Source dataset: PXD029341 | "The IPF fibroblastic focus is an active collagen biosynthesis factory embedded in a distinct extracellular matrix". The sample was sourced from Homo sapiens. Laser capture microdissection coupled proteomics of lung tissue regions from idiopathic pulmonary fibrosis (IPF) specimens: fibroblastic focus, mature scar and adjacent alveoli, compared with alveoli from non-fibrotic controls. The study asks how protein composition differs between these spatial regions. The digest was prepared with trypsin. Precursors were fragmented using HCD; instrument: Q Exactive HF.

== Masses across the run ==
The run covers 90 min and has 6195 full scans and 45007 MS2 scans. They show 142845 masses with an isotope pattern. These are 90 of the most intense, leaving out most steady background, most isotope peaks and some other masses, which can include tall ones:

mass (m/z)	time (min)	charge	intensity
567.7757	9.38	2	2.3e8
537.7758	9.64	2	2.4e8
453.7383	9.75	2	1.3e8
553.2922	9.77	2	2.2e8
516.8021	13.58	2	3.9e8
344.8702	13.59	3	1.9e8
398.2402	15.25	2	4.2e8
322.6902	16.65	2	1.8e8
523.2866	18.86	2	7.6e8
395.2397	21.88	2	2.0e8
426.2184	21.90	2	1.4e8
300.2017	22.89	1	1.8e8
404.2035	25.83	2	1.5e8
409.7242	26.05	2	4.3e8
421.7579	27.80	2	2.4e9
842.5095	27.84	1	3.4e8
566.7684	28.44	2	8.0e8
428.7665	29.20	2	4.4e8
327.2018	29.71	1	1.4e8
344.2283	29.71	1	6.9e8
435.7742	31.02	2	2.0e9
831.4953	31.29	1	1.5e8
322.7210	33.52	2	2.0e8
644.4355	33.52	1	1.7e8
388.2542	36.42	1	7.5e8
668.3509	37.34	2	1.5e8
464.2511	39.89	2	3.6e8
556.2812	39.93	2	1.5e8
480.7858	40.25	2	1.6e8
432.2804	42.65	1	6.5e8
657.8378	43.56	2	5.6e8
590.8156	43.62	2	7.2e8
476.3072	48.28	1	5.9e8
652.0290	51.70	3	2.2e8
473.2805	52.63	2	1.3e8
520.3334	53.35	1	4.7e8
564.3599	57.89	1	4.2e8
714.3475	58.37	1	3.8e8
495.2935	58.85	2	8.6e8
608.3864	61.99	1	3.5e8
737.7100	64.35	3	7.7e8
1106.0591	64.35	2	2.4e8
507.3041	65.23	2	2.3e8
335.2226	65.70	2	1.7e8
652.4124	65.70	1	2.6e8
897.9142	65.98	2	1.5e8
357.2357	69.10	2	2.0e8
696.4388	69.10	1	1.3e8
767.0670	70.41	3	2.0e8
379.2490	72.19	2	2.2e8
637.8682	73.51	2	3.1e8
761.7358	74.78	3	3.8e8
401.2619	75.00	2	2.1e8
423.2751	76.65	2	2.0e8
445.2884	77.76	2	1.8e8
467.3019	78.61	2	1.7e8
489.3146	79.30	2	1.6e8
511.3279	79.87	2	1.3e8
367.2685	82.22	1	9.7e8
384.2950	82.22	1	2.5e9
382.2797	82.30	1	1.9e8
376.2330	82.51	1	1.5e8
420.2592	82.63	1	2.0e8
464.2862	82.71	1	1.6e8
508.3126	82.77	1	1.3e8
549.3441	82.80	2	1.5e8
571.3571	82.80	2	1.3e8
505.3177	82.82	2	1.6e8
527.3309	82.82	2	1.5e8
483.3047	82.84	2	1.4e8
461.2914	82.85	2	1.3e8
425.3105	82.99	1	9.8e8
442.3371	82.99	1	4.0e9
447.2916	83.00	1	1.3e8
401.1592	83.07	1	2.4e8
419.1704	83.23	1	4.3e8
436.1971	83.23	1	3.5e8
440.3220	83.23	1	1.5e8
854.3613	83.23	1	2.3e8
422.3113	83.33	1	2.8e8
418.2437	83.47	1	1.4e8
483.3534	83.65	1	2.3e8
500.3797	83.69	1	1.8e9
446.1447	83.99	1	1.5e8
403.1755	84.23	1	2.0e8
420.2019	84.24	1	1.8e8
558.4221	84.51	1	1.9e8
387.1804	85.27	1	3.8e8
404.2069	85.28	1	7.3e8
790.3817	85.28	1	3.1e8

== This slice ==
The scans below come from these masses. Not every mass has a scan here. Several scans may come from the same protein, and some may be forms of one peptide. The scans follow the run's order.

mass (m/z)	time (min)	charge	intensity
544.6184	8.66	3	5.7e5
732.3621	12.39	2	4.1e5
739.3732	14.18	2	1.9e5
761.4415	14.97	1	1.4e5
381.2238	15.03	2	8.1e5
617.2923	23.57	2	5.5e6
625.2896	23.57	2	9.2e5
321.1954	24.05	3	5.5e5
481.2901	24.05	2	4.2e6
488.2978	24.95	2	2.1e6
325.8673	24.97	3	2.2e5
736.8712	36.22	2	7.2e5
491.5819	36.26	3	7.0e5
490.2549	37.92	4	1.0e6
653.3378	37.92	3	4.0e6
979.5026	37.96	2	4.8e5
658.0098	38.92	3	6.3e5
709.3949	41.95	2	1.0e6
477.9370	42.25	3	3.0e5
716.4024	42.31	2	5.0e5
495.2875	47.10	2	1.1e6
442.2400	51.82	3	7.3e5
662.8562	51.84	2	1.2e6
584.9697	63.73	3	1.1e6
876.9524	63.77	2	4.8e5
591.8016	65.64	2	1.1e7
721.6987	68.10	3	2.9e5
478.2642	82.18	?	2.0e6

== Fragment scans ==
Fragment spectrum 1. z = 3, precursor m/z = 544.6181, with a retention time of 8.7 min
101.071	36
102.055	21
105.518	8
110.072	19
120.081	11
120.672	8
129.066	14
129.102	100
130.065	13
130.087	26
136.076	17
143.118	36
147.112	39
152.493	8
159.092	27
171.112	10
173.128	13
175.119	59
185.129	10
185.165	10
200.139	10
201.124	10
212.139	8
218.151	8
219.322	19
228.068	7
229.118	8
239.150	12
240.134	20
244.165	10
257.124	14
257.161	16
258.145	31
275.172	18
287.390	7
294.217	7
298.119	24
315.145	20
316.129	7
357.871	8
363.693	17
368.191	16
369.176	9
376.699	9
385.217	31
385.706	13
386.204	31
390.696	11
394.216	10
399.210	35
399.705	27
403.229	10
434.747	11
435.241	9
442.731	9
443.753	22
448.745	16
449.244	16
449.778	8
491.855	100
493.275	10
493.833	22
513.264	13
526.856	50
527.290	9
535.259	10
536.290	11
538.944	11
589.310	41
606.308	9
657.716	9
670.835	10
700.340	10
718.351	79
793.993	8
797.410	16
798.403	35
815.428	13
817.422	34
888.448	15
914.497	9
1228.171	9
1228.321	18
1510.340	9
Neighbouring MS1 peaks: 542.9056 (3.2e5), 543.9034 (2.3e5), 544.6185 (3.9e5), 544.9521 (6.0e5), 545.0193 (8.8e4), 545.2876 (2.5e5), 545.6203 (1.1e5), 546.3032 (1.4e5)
Fragment annotation:
147.112 y1
275.172 y2
403.229 y3
589.310 y4
718.351 y5
817.422 y6
888.448 y7
257.161 b2
200.139 b3^2
815.428 b7
914.497 b8
129.102 y1-H2O
130.087 y1-NH3
258.145 y2-NH3
385.217 y3-H2O
386.204 y3-NH3
700.340 y5-H2O
239.150 b2-H2O
240.134 b2-NH3
120.081 b2-H2O^2
363.693 b6-H2O^2
797.410 b7-H2O
798.403 b7-NH3
399.210 b7-H2O^2
399.705 b7-NH3^2
448.745 b8-H2O^2
449.244 b8-NH3^2
513.264 b9-H2O^2
606.308 b10-H2O^2
670.835 b11-NH3^2
101.071 a1
538.944 precursor-NH3^3
143.118 int AV-CO
171.112 int AV
201.124 int VE-CO
229.118 int VE
257.124 int QQ
298.119 int EW-H2O
315.145 int WQ
316.129 int EW
102.055 immonium E
159.092 immonium W
Interpretation: QKK(me)ESEAVEWQQK
P(correct): 70%
Runners-up: QKKE(me)SEAVEWQQK [10%]; QKKESE(me)AVEWQQK [10%]

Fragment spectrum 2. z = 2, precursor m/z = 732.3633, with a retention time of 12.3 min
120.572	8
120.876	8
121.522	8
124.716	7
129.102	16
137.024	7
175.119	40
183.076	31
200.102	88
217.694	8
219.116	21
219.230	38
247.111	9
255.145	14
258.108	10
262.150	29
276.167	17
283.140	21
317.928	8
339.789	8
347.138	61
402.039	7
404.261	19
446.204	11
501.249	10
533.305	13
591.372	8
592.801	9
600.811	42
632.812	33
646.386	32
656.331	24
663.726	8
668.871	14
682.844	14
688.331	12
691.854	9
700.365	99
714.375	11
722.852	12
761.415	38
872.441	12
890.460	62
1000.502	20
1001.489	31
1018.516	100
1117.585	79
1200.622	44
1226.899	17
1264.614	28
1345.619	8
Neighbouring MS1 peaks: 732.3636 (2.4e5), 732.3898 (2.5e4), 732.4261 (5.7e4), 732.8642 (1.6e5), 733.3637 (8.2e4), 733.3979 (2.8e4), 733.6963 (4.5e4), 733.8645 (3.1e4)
Fragment annotation:
175.119 y1
276.167 y2
404.261 y3
533.305 y4
646.386 y5
761.415 y6
890.460 y7
1018.516 y8
1117.585 y9
1264.614 y10
632.812 y10^2
200.102 b2
347.138 b3
446.204 b4
872.441 y7-H2O
1000.502 y8-H2O
1001.489 y8-NH3
501.249 y8-NH3^2
1200.622 y10-CH4SO
600.811 y10-CH4SO^2
688.331 y11-NH3^2
183.076 b2-NH3
283.140 b3-CH4SO
700.365 precursor-CH4SO^2
219.116 int M(ox)V-CO
247.111 int M(ox)V
258.108 int QE
Interpretation: AQM(ox)VQEDLEKTR
P(correct): 99%

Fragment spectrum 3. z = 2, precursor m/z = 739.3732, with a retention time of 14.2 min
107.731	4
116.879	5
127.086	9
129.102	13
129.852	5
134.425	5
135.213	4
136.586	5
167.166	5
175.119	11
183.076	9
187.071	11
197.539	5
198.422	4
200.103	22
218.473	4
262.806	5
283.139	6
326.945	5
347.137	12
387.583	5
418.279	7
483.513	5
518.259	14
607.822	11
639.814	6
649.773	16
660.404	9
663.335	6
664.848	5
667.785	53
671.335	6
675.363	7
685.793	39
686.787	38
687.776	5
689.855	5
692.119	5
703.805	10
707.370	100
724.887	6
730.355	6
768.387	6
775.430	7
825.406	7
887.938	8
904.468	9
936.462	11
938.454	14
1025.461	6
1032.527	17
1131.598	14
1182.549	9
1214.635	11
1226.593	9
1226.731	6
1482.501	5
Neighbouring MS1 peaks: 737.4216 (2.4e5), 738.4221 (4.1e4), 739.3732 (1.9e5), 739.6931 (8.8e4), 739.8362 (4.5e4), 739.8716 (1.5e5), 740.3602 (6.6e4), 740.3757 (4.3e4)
Against scan 2, the neutral mass is about 14.02 Da heavier. The peaks in common include scan 2's b2, b3 and y1. Moved by the same mass: scan 2's y3 to 418.279, y5 to 660.404, y6 to 775.430, y7 to 904.468, y8 to 1032.527.
Fragment annotation:
175.119 y1
418.279 y3
660.404 y5
775.430 y6
904.468 y7
1032.527 y8
1131.598 y9
639.814 y10^2
200.103 b2
347.137 b3
1214.635 y10-CH4SO
607.822 y10-CH4SO^2
183.076 b2-NH3
283.139 b3-CH4SO
707.370 precursor-CH4SO^2
Interpretation: AQM(ox)VQEDLEK(me)TR
P(correct): 85%

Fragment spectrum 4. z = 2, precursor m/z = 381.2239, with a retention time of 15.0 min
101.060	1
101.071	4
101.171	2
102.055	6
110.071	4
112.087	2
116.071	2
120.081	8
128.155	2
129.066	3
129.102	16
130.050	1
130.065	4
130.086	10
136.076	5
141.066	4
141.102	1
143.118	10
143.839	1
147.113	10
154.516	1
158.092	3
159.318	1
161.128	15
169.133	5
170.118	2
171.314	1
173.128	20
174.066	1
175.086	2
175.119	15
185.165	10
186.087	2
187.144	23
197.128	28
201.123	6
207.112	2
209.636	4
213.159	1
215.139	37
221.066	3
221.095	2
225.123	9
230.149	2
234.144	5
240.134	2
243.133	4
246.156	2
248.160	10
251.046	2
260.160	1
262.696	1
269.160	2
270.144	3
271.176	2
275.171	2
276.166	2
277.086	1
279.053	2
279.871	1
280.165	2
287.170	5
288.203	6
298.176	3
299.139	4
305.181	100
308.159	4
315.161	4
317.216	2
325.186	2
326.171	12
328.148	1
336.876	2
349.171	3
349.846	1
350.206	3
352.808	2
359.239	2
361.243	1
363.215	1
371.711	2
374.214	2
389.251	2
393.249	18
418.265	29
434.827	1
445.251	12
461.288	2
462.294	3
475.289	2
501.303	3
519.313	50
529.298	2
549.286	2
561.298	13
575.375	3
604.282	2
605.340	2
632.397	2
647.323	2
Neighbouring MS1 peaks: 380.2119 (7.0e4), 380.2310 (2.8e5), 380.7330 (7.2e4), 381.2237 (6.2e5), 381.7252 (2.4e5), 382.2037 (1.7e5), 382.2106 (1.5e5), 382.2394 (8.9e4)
Fragment annotation:
147.113 y1
234.144 y2
305.181 y3
418.265 y4
209.636 y4^2
519.313 y5
260.160 y5^2
632.397 y6
243.133 b2
129.102 y1-H2O
130.086 y1-NH3
287.170 y3-H2O
201.123 y4-NH3^2
501.303 y5-H2O
225.123 b2-H2O
326.171 b3-H2O
102.055 a1
215.139 a2
Interpretation: ELTLASK
P(correct): 98%

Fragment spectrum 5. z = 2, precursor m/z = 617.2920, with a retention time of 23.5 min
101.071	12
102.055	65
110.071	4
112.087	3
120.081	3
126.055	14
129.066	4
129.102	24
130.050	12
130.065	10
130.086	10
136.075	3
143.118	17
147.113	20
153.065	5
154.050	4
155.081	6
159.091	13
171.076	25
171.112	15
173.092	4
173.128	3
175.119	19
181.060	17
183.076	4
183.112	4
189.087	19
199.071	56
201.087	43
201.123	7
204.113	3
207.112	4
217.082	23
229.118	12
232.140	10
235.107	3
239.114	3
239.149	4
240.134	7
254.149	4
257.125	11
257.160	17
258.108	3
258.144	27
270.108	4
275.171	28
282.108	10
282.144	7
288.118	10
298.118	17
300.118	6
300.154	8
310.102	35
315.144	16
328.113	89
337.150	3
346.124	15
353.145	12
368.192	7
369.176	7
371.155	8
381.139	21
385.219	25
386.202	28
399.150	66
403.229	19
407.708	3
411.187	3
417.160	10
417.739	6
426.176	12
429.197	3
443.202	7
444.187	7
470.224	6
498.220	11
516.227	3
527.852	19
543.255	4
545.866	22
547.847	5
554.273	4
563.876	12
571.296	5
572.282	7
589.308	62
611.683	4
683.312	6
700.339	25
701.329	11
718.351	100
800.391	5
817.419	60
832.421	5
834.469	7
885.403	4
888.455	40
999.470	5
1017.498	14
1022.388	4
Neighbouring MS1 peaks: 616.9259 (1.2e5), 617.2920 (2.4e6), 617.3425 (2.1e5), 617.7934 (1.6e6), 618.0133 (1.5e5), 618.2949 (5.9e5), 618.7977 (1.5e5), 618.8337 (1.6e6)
Fragment annotation:
147.113 y1
275.171 y2
403.229 y3
589.308 y4
718.351 y5
817.419 y6
888.455 y7
1017.498 y8
217.082 b2
346.124 b3
417.160 b4
516.227 b5
129.102 y1-H2O
130.086 y1-NH3
257.160 y2-H2O
258.144 y2-NH3
385.219 y3-H2O
386.202 y3-NH3
571.296 y4-H2O
572.282 y4-NH3
700.339 y5-H2O
701.329 y5-NH3
800.391 y6-NH3
199.071 b2-H2O
328.113 b3-H2O
399.150 b4-H2O
498.220 b5-H2O
102.055 a1
189.087 a2
143.118 int AV-CO
171.112 int AV
173.092 int EA-CO
183.076 int EA-H2O
201.087 int EA
201.123 int VE-CO
229.118 int VE
257.125 int QQ
270.108 int SEA-H2O
282.144 int EAV-H2O
288.118 int SEA
300.154 int EAV
315.144 int WQ
426.176 int EWQ-H2O
429.197 int EAVE
443.202 int WQQ
444.187 int EWQ
543.255 int VEWQ
101.071 immonium Q
159.091 immonium W
Interpretation: ESEAVEWQQK
P(correct): 99%

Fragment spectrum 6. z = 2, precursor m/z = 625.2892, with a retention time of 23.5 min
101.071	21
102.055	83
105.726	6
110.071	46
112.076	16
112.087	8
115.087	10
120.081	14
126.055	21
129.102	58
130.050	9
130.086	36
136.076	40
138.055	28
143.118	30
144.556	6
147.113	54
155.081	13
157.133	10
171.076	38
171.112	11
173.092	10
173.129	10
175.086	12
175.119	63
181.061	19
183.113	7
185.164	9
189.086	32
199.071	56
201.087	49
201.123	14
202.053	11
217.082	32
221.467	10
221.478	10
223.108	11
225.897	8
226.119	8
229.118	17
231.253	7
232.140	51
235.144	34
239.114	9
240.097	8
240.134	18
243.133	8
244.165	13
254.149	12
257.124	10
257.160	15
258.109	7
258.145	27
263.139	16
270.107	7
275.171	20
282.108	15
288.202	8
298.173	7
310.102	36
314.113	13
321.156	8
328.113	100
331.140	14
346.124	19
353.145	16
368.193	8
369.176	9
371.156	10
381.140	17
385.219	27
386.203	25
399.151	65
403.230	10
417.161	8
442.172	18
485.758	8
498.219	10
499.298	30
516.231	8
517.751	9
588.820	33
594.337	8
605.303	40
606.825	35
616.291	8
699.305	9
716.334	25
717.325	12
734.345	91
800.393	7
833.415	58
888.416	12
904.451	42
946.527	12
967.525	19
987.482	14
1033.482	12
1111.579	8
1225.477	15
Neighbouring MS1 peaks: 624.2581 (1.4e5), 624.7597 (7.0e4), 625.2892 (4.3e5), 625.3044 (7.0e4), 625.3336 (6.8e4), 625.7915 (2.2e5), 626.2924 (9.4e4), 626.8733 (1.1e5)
Compared with scan 5, this peptide measures about 15.99 Da heavier. Shared peaks include scan 5's b2, b3, b4, b5, y1, y2 and y3. Moved by the same mass: that scan's y4 to 605.303, y5 to 734.345, y6 to 833.415, y7 to 904.451.
Fragment annotation:
147.113 y1
275.171 y2
403.230 y3
605.303 y4
734.345 y5
833.415 y6
904.451 y7
217.082 b2
346.124 b3
417.161 b4
516.231 b5
129.102 y1-H2O
130.086 y1-NH3
257.160 y2-H2O
258.145 y2-NH3
385.219 y3-H2O
386.203 y3-NH3
716.334 y5-H2O
717.325 y5-NH3
199.071 b2-H2O
328.113 b3-H2O
399.151 b4-H2O
498.219 b5-H2O
102.055 a1
189.086 a2
143.118 int AV-CO
171.112 int AV
173.092 int EA-CO
201.087 int EA
201.123 int VE-CO
229.118 int VE
257.124 int QQ
331.140 int W(ox)Q
101.071 immonium Q
Interpretation: ESEAVEW(ox)QQK
P(correct): 90%

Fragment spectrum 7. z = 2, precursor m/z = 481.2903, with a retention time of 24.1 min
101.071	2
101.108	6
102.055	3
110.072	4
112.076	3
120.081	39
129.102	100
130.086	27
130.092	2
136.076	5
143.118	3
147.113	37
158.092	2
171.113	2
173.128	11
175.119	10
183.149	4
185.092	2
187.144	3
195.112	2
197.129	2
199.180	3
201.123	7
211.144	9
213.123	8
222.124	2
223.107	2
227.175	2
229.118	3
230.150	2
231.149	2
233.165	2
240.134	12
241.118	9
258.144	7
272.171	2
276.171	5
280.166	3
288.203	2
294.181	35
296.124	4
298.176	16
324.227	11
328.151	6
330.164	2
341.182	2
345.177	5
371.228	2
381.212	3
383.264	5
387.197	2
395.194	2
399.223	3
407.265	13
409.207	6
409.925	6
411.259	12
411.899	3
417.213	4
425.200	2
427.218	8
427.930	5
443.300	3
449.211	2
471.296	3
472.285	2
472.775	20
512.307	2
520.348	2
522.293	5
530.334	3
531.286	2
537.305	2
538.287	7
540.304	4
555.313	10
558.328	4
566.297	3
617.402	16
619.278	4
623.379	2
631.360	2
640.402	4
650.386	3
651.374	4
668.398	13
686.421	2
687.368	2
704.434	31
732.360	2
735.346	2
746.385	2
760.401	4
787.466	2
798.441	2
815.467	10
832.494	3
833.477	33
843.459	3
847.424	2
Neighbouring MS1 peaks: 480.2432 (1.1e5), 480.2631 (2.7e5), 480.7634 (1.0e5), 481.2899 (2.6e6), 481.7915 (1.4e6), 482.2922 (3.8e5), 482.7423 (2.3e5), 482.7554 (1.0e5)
Fragment annotation:
147.113 y1
294.181 y2
407.265 y3
520.348 y4
617.402 y5
704.434 y6
833.477 y7
258.144 b2
345.177 b3
555.313 b5
668.398 b6
815.467 b7
129.102 y1-H2O
130.086 y1-NH3
276.171 y2-H2O
686.421 y6-H2O
240.134 b2-H2O
241.118 b2-NH3
328.151 b3-NH3
425.200 b4-NH3
537.305 b5-H2O
538.287 b5-NH3
650.386 b6-H2O
651.374 b6-NH3
798.441 b7-NH3
101.108 a1
230.150 a2
640.402 a6
787.466 a7
472.285 precursor-H2O^2
472.775 precursor-NH3^2
183.149 int PL-CO
185.092 int SP
199.180 int LL-CO
211.144 int PL
227.175 int LL
280.166 int SPL-H2O
298.176 int SPL
324.227 int PLL
411.259 int SPLL
427.218 int ESPL
471.296 int PLLF
102.055 immonium E
120.081 immonium F
Interpretation: KESPLLFK
P(correct): 99%

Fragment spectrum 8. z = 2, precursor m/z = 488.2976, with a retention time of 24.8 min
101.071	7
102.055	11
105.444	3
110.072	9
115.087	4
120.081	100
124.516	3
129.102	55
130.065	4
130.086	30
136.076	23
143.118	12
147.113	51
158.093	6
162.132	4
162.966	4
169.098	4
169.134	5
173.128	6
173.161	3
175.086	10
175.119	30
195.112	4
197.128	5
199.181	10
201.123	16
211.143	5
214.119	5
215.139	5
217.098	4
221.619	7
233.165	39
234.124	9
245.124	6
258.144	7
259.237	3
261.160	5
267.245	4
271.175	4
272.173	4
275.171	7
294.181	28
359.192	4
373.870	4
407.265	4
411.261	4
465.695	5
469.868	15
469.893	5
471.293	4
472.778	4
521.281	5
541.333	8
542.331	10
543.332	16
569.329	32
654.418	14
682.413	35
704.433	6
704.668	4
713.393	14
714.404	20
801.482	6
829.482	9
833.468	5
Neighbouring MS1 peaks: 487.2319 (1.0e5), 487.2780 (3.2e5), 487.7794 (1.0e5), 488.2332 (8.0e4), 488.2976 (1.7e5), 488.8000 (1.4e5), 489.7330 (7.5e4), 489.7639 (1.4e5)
Relative to scan 7, the neutral mass is about 14.01 Da heavier. Shared peaks include scan 7's y1, y2, y3, y6 and y7. Shifted by that mass: that scan's b3 to 359.192, b5 to 569.329, b6 to 682.413, b7 to 829.482.
Fragment annotation:
147.113 y1
294.181 y2
407.265 y3
704.433 y6
833.468 y7
359.192 b3
569.329 b5
682.413 b6
829.482 b7
129.102 y1-H2O
130.086 y1-NH3
541.333 a5
654.418 a6
801.482 a7
411.261 int SPLL
471.293 int PLLF
102.055 immonium E
120.081 immonium F
Interpretation: K(me)ESPLLFK
P(correct): 90%

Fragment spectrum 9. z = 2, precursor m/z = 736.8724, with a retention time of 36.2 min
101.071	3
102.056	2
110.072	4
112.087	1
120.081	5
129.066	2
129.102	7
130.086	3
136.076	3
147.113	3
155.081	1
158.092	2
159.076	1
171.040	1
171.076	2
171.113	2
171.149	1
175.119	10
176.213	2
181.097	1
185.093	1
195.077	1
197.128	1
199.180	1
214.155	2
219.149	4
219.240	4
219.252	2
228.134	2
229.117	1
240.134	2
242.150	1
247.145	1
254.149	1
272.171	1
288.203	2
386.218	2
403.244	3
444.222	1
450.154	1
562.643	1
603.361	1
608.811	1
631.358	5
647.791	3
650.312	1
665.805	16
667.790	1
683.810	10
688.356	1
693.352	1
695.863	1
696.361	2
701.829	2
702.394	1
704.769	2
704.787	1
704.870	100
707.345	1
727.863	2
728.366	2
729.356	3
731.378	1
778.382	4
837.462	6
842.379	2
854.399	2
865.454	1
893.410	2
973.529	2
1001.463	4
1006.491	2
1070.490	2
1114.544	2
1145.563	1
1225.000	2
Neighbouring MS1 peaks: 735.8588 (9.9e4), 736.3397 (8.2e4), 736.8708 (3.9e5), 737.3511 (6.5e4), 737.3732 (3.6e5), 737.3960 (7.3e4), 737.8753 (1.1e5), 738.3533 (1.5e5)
Fragment annotation:
175.119 y1
842.379 y7
1070.490 y9
247.145 b2
403.244 b3
631.358 b5
702.394 b6
865.454 b7
158.092 y1-NH3
444.222 y4-NH3
707.345 y6-CH4SO
778.382 y7-CH4SO
893.410 y8-CH4SO
1006.491 y9-CH4SO
386.218 b3-NH3
219.149 a2
603.361 a5
837.462 a7
704.870 precursor-CH4SO^2
727.863 precursor-H2O^2
101.071 immonium Q
112.087 immonium R-NH3
120.081 immonium F
136.076 immonium Y
728.366 precursor-H2O^2 M+1
Interpretation: VFRIDAYM(ox)AQSR
P(correct): 99%

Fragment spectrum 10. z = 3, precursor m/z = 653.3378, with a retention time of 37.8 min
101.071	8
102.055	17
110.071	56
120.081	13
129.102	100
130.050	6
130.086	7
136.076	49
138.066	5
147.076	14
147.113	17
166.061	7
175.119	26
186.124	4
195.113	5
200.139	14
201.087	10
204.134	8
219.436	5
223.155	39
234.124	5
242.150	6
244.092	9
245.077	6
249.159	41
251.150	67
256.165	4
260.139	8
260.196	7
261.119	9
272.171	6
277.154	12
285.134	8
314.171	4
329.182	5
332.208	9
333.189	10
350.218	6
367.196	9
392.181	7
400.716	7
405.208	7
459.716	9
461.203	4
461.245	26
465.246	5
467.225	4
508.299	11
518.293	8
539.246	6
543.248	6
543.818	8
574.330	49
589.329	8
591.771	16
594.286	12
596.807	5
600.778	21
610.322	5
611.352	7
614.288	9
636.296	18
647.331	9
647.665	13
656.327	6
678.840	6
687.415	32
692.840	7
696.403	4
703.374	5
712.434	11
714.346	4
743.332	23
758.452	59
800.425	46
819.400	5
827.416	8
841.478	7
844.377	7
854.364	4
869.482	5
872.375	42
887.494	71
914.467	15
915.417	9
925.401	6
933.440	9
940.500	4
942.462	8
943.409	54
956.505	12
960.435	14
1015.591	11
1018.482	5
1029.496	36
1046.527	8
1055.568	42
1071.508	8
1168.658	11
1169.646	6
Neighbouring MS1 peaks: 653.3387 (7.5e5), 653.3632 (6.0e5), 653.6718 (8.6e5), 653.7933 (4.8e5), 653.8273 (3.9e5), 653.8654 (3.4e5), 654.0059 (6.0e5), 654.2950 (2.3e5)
Fragment annotation:
175.119 y1
333.189 y3
461.245 y4
574.330 y5
687.415 y6
758.452 y7
887.494 y8
1015.591 y9
508.299 y9^2
543.818 y10^2
610.322 y16^3
543.248 b4
614.288 b5
743.332 b6
872.375 b7
943.409 b8
1071.508 b9
600.778 b10^2
636.296 b11^2
692.840 b12^2
869.482 y8-H2O
854.364 b7-H2O
925.401 b8-H2O
591.771 b10-H2O^2
102.055 a1
844.377 a7
915.417 a8
647.331 precursor-H2O^3
647.665 precursor-NH3^3
314.171 int EAL
329.182 int EAK
101.071 immonium Q
Interpretation: ERQEAEEAKEALLQASR
P(correct): 99%
Further peaks fit a co-eluting peptide: HLVDEPQNLIK (2+), giving y1 147.113, b2 251.150, y2 260.196, b3 350.218, b4 465.246, b5 594.286, y6 712.434, b7 819.400, y7 841.478, b8 933.440, y8 956.505, b9 1046.527, y9 1055.568, y10 1168.658

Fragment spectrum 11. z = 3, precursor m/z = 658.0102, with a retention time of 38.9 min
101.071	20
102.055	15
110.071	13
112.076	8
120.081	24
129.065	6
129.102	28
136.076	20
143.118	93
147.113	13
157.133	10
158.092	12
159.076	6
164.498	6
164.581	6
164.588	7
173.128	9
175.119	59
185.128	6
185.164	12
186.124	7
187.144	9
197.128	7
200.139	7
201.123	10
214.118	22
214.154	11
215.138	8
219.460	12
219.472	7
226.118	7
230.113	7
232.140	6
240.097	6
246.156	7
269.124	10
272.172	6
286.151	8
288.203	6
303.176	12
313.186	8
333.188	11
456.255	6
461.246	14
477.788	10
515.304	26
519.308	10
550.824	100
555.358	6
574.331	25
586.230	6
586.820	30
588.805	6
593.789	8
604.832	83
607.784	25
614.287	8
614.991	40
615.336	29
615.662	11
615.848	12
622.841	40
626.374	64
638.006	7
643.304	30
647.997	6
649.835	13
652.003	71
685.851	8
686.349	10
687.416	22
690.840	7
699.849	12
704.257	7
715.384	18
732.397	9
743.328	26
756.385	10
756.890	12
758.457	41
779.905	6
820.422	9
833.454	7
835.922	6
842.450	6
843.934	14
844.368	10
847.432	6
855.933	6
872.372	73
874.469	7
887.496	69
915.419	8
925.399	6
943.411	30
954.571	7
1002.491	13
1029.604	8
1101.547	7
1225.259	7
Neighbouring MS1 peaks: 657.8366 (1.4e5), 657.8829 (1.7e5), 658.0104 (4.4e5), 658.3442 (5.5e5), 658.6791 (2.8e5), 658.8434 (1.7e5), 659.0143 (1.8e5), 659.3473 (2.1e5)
Relative to scan 10, this peptide measures about 14.02 Da heavier. Recurring here: that scan's b8, y1, y3, y4, y5, y6, y7 and y8. Shifted by that mass, divided by the ion's charge: scan 10's b10^2 to 607.784, b11^2 to 643.304, b12^2 to 699.849, y9 to 1029.604, y9^2 to 515.304.
Fragment annotation:
175.119 y1
333.188 y3
461.246 y4
574.331 y5
687.416 y6
758.457 y7
887.496 y8
1029.604 y9
515.304 y9^2
550.824 y10^2
615.336 y11^2
715.384 y13^2
779.905 y14^2
843.934 y15^2
614.991 y16^3
286.151 b2
614.287 b5
743.328 b6
872.372 b7
943.411 b8
607.784 b10^2
643.304 b11^2
699.849 b12^2
756.385 b13^2
820.422 b14^2
855.933 b15^2
158.092 y1-NH3
269.124 b2-NH3
925.399 b8-H2O
690.840 b12-H2O^2
847.432 b15-NH3^2
102.055 a1
915.419 a8
652.003 precursor-H2O^3
157.133 int AL-CO
159.076 int AS
185.128 int AL
214.154 int AK(me)
313.186 int LQA
101.071 immonium Q
756.890 b13^2 M+1
Interpretation: ERQEAEEAK(me)EALLQASR
P(correct): 90%

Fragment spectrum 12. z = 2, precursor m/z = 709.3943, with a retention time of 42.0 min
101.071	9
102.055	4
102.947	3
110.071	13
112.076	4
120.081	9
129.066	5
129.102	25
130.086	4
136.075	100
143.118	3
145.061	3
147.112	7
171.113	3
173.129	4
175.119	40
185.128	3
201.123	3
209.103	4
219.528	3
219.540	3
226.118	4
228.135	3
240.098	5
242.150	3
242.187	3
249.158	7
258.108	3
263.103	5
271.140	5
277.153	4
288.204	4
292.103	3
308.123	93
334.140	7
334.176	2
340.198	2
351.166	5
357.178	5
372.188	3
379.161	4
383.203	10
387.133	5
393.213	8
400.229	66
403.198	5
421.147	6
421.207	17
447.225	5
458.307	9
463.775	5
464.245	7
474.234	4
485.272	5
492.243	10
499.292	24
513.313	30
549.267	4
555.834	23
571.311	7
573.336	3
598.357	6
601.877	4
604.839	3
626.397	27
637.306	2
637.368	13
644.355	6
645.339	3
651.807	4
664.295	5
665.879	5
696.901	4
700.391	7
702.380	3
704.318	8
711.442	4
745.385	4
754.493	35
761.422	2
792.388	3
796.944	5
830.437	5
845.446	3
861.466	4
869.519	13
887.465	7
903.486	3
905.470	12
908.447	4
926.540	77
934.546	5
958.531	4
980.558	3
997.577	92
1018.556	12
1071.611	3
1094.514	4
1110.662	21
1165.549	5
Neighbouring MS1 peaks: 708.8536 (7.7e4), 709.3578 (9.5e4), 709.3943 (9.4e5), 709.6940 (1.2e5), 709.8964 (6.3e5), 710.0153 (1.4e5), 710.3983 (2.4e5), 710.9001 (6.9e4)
Fragment annotation:
175.119 y1
400.229 y3
513.313 y4
626.397 y5
754.493 y6
869.519 y7
926.540 y8
463.775 y8^2
997.577 y9
499.292 y9^2
1110.662 y10
555.834 y10^2
637.368 y11^2
665.879 y12^2
145.061 b2
308.123 b3
421.207 b4
492.243 b5
549.267 b6
664.295 b7
792.388 b8
905.470 b9
1018.556 b10
383.203 y3-NH3
980.558 y9-NH3
403.198 b4-H2O
474.234 b5-H2O
887.465 b9-H2O
393.213 a4
700.391 precursor-H2O^2
129.066 int AG
185.128 int LA
226.118 int PQ
242.150 int LAG
242.187 int KL
249.158 int YL-CO
277.153 int YL
334.176 int GYL
357.178 int LAGD
372.188 int AGDK
101.071 immonium Q
136.075 immonium Y
Interpretation: SGYLAGDKLLPQR
P(correct): 99%

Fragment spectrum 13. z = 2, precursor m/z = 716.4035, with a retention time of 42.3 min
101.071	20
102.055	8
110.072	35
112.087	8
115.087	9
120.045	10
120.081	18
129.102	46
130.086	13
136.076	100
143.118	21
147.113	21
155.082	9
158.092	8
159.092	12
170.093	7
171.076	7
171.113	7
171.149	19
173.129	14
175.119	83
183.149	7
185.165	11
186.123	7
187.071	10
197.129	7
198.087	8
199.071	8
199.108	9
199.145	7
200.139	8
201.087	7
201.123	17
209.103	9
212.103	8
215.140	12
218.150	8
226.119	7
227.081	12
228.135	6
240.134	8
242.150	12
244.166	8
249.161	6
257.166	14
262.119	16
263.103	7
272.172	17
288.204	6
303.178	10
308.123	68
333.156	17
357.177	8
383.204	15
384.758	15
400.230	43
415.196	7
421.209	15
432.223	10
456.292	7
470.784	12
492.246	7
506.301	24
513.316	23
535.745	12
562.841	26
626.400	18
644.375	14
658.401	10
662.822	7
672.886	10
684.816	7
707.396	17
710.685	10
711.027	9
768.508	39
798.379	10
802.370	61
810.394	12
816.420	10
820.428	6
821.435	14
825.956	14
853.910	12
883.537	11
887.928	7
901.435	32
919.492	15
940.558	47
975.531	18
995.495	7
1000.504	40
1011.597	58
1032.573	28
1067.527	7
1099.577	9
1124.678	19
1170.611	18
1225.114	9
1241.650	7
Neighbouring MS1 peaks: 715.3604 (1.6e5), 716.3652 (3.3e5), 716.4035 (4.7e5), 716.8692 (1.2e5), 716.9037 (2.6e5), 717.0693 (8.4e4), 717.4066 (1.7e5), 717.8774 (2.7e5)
Against scan 12, this peptide measures about 14.02 Da heavier. Recurring here: scan 12's b3, b4, b5, y1, y3, y4 and y5. Shifted by that mass: scan 12's b9 to 919.492, b10 to 1032.573, y6 to 768.508, y7 to 883.537, y8 to 940.558.
Fragment annotation:
175.119 y1
303.178 y2
400.230 y3
513.316 y4
626.400 y5
768.508 y6
384.758 y6^2
883.537 y7
940.558 y8
470.784 y8^2
1011.597 y9
506.301 y9^2
1124.678 y10
562.841 y10^2
644.375 y11^2
672.886 y12^2
308.123 b3
421.209 b4
492.246 b5
919.492 b9
1032.573 b10
158.092 y1-NH3
383.204 y3-NH3
707.396 precursor-H2O^2
226.119 int PQ
242.150 int LAG
357.177 int LAGD
101.071 immonium Q
112.087 immonium R-NH3
136.076 immonium Y
Interpretation: SGYLAGDK(me)LLPQR
P(correct): 90%

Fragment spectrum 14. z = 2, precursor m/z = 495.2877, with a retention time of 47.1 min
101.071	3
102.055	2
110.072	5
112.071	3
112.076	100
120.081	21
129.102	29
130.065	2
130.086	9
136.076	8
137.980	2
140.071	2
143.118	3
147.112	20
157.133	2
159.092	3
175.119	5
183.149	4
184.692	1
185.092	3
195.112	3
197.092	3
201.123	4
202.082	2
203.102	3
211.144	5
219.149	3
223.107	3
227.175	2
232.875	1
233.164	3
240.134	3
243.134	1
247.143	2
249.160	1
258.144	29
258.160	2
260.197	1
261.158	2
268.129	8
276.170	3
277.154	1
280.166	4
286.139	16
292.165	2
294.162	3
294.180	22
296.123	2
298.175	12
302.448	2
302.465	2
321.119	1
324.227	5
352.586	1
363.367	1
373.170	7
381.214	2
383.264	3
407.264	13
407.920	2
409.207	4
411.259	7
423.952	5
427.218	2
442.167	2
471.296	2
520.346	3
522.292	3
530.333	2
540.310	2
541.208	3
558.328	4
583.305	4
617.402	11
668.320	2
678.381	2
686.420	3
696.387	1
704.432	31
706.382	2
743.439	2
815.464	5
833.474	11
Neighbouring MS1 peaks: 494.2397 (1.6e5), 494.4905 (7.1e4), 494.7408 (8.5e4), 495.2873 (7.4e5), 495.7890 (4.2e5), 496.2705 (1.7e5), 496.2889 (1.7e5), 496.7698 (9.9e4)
Compared with scan 7, this peptide measures about 27.99 Da heavier. Shared peaks include scan 7's y1, y2, y3, y4, y5, y6 and y7. Shifted by that mass: that scan's b2 to 286.139, b3 to 373.170, b5 to 583.305, b6 to 696.387.
Fragment annotation:
147.112 y1
294.180 y2
407.264 y3
520.346 y4
617.402 y5
704.432 y6
833.474 y7
286.139 b2
373.170 b3
583.305 b5
696.387 b6
130.086 y1-NH3
276.170 y2-H2O
277.154 y2-NH3
686.420 y6-H2O
815.464 y7-H2O
268.129 b2-H2O
678.381 b6-H2O
129.102 a1
258.144 a2
183.149 int PL-CO
185.092 int SP
211.144 int PL
227.175 int LL
233.164 int LF-CO
261.158 int LF
280.166 int SPL-H2O
298.175 int SPL
324.227 int PLL
411.259 int SPLL
427.218 int ESPL
471.296 int PLLF
102.055 immonium E
120.081 immonium F
Interpretation: K(fo)ESPLLFK
P(correct): 60%
Runners-up: (fo)-KESPLLFK [30%]

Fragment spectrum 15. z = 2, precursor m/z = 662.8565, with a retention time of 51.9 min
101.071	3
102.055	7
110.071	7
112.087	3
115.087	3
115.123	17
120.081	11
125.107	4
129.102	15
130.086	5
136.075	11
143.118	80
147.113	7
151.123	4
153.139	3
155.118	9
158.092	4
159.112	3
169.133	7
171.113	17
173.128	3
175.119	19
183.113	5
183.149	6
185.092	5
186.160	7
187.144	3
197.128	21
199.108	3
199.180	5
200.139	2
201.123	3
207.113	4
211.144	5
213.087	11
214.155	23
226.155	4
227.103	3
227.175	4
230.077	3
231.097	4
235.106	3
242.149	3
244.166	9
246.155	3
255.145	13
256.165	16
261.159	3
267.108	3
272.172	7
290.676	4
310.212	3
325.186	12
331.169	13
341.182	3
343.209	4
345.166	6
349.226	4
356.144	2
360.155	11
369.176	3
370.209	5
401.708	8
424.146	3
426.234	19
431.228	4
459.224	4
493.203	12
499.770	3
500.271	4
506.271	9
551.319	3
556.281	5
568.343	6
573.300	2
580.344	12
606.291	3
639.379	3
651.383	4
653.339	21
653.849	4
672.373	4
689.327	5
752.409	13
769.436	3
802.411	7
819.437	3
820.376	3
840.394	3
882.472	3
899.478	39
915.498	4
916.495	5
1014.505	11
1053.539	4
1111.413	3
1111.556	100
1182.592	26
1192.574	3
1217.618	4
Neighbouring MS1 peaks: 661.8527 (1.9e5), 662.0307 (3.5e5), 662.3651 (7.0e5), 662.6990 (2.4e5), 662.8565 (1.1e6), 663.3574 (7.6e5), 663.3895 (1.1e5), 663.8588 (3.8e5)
Fragment annotation:
175.119 y1
272.172 y2
343.209 y3
506.271 y4
653.339 y5
752.409 y6
899.478 y7
1014.505 y8
1111.556 y9
556.281 y9^2
1182.592 y10
214.155 b2
426.234 b4
573.300 b5
672.373 b6
819.437 b7
1053.539 b9
158.092 y1-NH3
255.145 y2-NH3
197.128 b2-NH3
802.411 b7-NH3
401.708 b7-NH3^2
115.123 a1
186.160 a2
653.849 precursor-H2O^2
185.092 int PD-CO
207.113 int YA-CO
213.087 int PD
235.106 int YA
360.155 int PDF
459.224 int PDFV
606.291 int PDFVF
112.087 immonium R-NH3
120.081 immonium F
136.075 immonium Y
Interpretation: K(me)APDFVFYAPR
P(correct): 90%

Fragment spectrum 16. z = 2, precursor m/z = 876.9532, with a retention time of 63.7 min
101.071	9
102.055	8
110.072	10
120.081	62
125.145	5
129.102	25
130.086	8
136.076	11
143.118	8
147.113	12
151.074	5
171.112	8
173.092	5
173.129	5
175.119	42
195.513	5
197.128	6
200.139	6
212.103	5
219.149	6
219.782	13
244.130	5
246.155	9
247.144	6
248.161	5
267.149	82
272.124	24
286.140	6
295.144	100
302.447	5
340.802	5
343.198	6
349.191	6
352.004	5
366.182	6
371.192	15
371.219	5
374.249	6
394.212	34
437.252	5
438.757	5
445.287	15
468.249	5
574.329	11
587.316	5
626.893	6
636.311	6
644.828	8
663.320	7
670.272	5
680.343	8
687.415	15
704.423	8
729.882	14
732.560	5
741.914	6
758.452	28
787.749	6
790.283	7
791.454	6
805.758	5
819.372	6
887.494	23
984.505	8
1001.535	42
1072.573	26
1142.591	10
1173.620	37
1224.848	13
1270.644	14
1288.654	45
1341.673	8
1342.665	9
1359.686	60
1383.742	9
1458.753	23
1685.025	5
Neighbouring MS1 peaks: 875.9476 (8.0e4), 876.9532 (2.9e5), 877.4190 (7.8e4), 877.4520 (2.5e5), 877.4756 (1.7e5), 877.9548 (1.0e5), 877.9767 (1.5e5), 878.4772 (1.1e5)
Fragment annotation:
175.119 y1
374.249 y3
445.287 y4
574.329 y5
687.415 y6
758.452 y7
887.494 y8
1001.535 y9
1072.573 y10
1173.620 y11
587.316 y11^2
1288.654 y12
644.828 y12^2
1359.686 y13
680.343 y13^2
1458.753 y14
729.882 y14^2
295.144 b2
394.212 b3
984.505 y9-NH3
1270.644 y12-H2O
636.311 y12-NH3^2
1341.673 y13-H2O
1342.665 y13-NH3
663.320 b6-H2O
267.149 a2
143.118 int VA-CO
171.112 int VA
173.092 int TA
200.139 int AK
219.149 int FV-CO
247.144 int FV
272.124 int EAA
286.140 int VAD
102.055 immonium E
120.081 immonium F
Interpretation: FFVADTANEALEAAKR
P(correct): 99%

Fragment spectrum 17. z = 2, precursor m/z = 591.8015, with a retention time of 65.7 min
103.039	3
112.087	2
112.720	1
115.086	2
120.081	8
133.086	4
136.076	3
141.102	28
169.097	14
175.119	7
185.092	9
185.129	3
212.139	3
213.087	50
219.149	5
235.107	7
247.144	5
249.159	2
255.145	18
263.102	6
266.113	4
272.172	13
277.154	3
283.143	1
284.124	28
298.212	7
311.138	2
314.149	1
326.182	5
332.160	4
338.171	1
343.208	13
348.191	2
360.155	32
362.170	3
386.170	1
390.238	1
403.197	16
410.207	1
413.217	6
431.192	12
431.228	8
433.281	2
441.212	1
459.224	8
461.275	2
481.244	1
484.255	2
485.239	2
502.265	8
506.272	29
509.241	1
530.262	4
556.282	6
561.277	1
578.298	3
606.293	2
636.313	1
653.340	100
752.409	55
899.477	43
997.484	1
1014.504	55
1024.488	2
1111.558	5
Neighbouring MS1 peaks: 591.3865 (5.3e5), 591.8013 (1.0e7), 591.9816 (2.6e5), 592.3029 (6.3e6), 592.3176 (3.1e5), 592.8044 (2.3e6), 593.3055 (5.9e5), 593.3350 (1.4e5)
Relative to scan 15, the neutral mass is about 142.11 Da lighter. Recurring here: that scan's y3, y4, y5, y6, y7, y8, y9 and y9^2. Moved by the same mass: that scan's b4 to 284.124 (b3 here), b5 to 431.192 (b4 here), b6 to 530.262 (b5 here).
Fragment annotation:
175.119 y1
272.172 y2
343.208 y3
506.272 y4
653.340 y5
752.409 y6
899.477 y7
1014.504 y8
1111.558 y9
556.282 y9^2
169.097 b2
284.124 b3
431.192 b4
530.262 b5
255.145 y2-NH3
326.182 y3-NH3
636.313 y5-NH3
997.484 y8-NH3
266.113 b3-H2O
141.102 a2
403.197 a4
502.265 a5
185.092 int PD-CO
213.087 int PD
219.149 int FV-CO
235.107 int YA
247.144 int FV
263.102 int DF
283.143 int FY-CO
311.138 int FY
332.160 int YAP
360.155 int PDF
362.170 int DFV
410.207 int VFY
459.224 int PDFV
481.244 int VFYA
509.241 int DFVF
606.293 int PDFVF
112.087 immonium R-NH3
120.081 immonium F
136.076 immonium Y
Interpretation: APDFVFYAPR
P(correct): 99%

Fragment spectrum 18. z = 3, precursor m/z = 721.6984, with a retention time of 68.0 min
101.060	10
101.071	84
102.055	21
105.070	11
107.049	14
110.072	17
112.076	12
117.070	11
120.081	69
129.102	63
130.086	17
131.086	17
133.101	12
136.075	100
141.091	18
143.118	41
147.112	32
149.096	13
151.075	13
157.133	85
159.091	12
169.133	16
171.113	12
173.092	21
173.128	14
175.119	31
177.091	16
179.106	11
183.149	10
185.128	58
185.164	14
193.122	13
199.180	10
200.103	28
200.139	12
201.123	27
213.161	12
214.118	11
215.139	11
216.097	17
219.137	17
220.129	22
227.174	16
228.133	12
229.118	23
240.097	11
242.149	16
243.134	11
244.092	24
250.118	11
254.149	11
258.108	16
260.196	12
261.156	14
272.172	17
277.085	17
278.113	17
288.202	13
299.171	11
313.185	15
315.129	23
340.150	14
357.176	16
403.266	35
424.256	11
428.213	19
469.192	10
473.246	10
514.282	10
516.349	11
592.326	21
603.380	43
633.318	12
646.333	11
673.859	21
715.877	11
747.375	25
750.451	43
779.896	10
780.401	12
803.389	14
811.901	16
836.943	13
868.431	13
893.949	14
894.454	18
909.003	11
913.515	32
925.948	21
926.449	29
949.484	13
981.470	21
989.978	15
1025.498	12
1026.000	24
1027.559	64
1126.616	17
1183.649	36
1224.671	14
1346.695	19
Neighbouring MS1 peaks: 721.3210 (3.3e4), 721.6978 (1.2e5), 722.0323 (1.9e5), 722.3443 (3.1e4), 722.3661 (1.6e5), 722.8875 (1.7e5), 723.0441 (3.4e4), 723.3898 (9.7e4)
Fragment annotation:
147.112 y1
261.156 y2
403.266 y3
516.349 y4
603.380 y5
750.451 y6
913.515 y7
1027.559 y8
514.282 y8^2
1126.616 y9
1183.649 y10
592.326 y10^2
1346.695 y11
673.859 y11^2
747.375 y12^2
811.901 y13^2
868.431 y14^2
925.948 y15^2
989.978 y16^2
1025.498 y17^2
185.128 b2
313.185 b3
428.213 b4
129.102 y1-H2O
130.086 y1-NH3
779.896 y13-CH4SO^2
803.389 y13-NH3^2
893.949 y15-CH4SO^2
981.470 y16-NH3^2
157.133 a2
173.128 int SI-CO
200.103 int AQ
201.123 int SI
214.118 int VN
215.139 int LE-CO
216.097 int QD-CO
229.118 int DL
243.134 int LE
244.092 int QD
250.118 int NY-CO
277.085 int EM(ox)
278.113 int NY
315.129 int AQD
357.176 int QDL
101.071 immonium Q
102.055 immonium E
120.081 immonium F
136.075 immonium Y
780.401 y13-CH4SO^2 M+1
894.454 y15-CH4SO^2 M+1
926.449 y15^2 M+1
1026.000 y17^2 M+1
Interpretation: IAQDLEM(ox)YGVNYFSIK(me)NK
P(correct): 90%

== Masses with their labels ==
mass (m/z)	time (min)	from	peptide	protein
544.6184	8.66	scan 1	QKK(me)ESEAVEWQQK (site uncertain)	MSN
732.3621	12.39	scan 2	AQM(ox)VQEDLEKTR	MSN
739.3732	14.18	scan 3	AQM(ox)VQEDLEK(me)TR	MSN
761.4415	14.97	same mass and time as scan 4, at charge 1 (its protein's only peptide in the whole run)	ELTLASK	PCF11 (rests on one peptide)
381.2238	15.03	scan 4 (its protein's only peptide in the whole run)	ELTLASK	PCF11 (rests on one peptide)
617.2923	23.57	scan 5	ESEAVEWQQK	MSN
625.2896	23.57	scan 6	ESEAVEW(ox)QQK	MSN
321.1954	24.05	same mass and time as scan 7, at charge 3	KESPLLFK	MSN
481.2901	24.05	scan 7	KESPLLFK	MSN
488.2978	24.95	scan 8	K(me)ESPLLFK	MSN
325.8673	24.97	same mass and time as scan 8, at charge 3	K(me)ESPLLFK	MSN
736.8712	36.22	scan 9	VFRIDAYM(ox)AQSR	SLC4A1
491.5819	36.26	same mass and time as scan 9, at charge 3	VFRIDAYM(ox)AQSR	SLC4A1
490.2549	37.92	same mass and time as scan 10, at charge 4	ERQEAEEAKEALLQASR	MSN
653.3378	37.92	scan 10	ERQEAEEAKEALLQASR	MSN
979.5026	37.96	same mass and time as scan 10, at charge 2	ERQEAEEAKEALLQASR	MSN
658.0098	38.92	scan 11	ERQEAEEAK(me)EALLQASR	MSN
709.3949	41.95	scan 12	SGYLAGDKLLPQR	MSN
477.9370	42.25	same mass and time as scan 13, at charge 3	SGYLAGDK(me)LLPQR	MSN
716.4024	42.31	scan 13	SGYLAGDK(me)LLPQR	MSN
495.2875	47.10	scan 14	K(fo)ESPLLFK (site uncertain)	MSN
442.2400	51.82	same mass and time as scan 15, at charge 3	K(me)APDFVFYAPR	MSN (or a close relative)
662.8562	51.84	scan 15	K(me)APDFVFYAPR	MSN (or a close relative)
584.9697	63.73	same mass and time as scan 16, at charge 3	FFVADTANEALEAAKR	SUCLG2
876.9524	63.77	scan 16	FFVADTANEALEAAKR	SUCLG2
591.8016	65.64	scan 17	APDFVFYAPR	MSN (or a close relative)
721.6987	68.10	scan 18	IAQDLEM(ox)YGVNYFSIK(me)NK	MSN
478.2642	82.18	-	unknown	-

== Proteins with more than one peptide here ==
- Scans 1, 2, 3, 5, 6, 7, 8, 10, 11, 12, 13, 14, 15, 17 and 18: 9 peptides of Moesin (MSN, P26038). These scans cover residues 72-79, 144-156, 194-211, 263-273, 392-408 and 436-460 of its 577 residues. 2 of the peptides could also come from a close relative.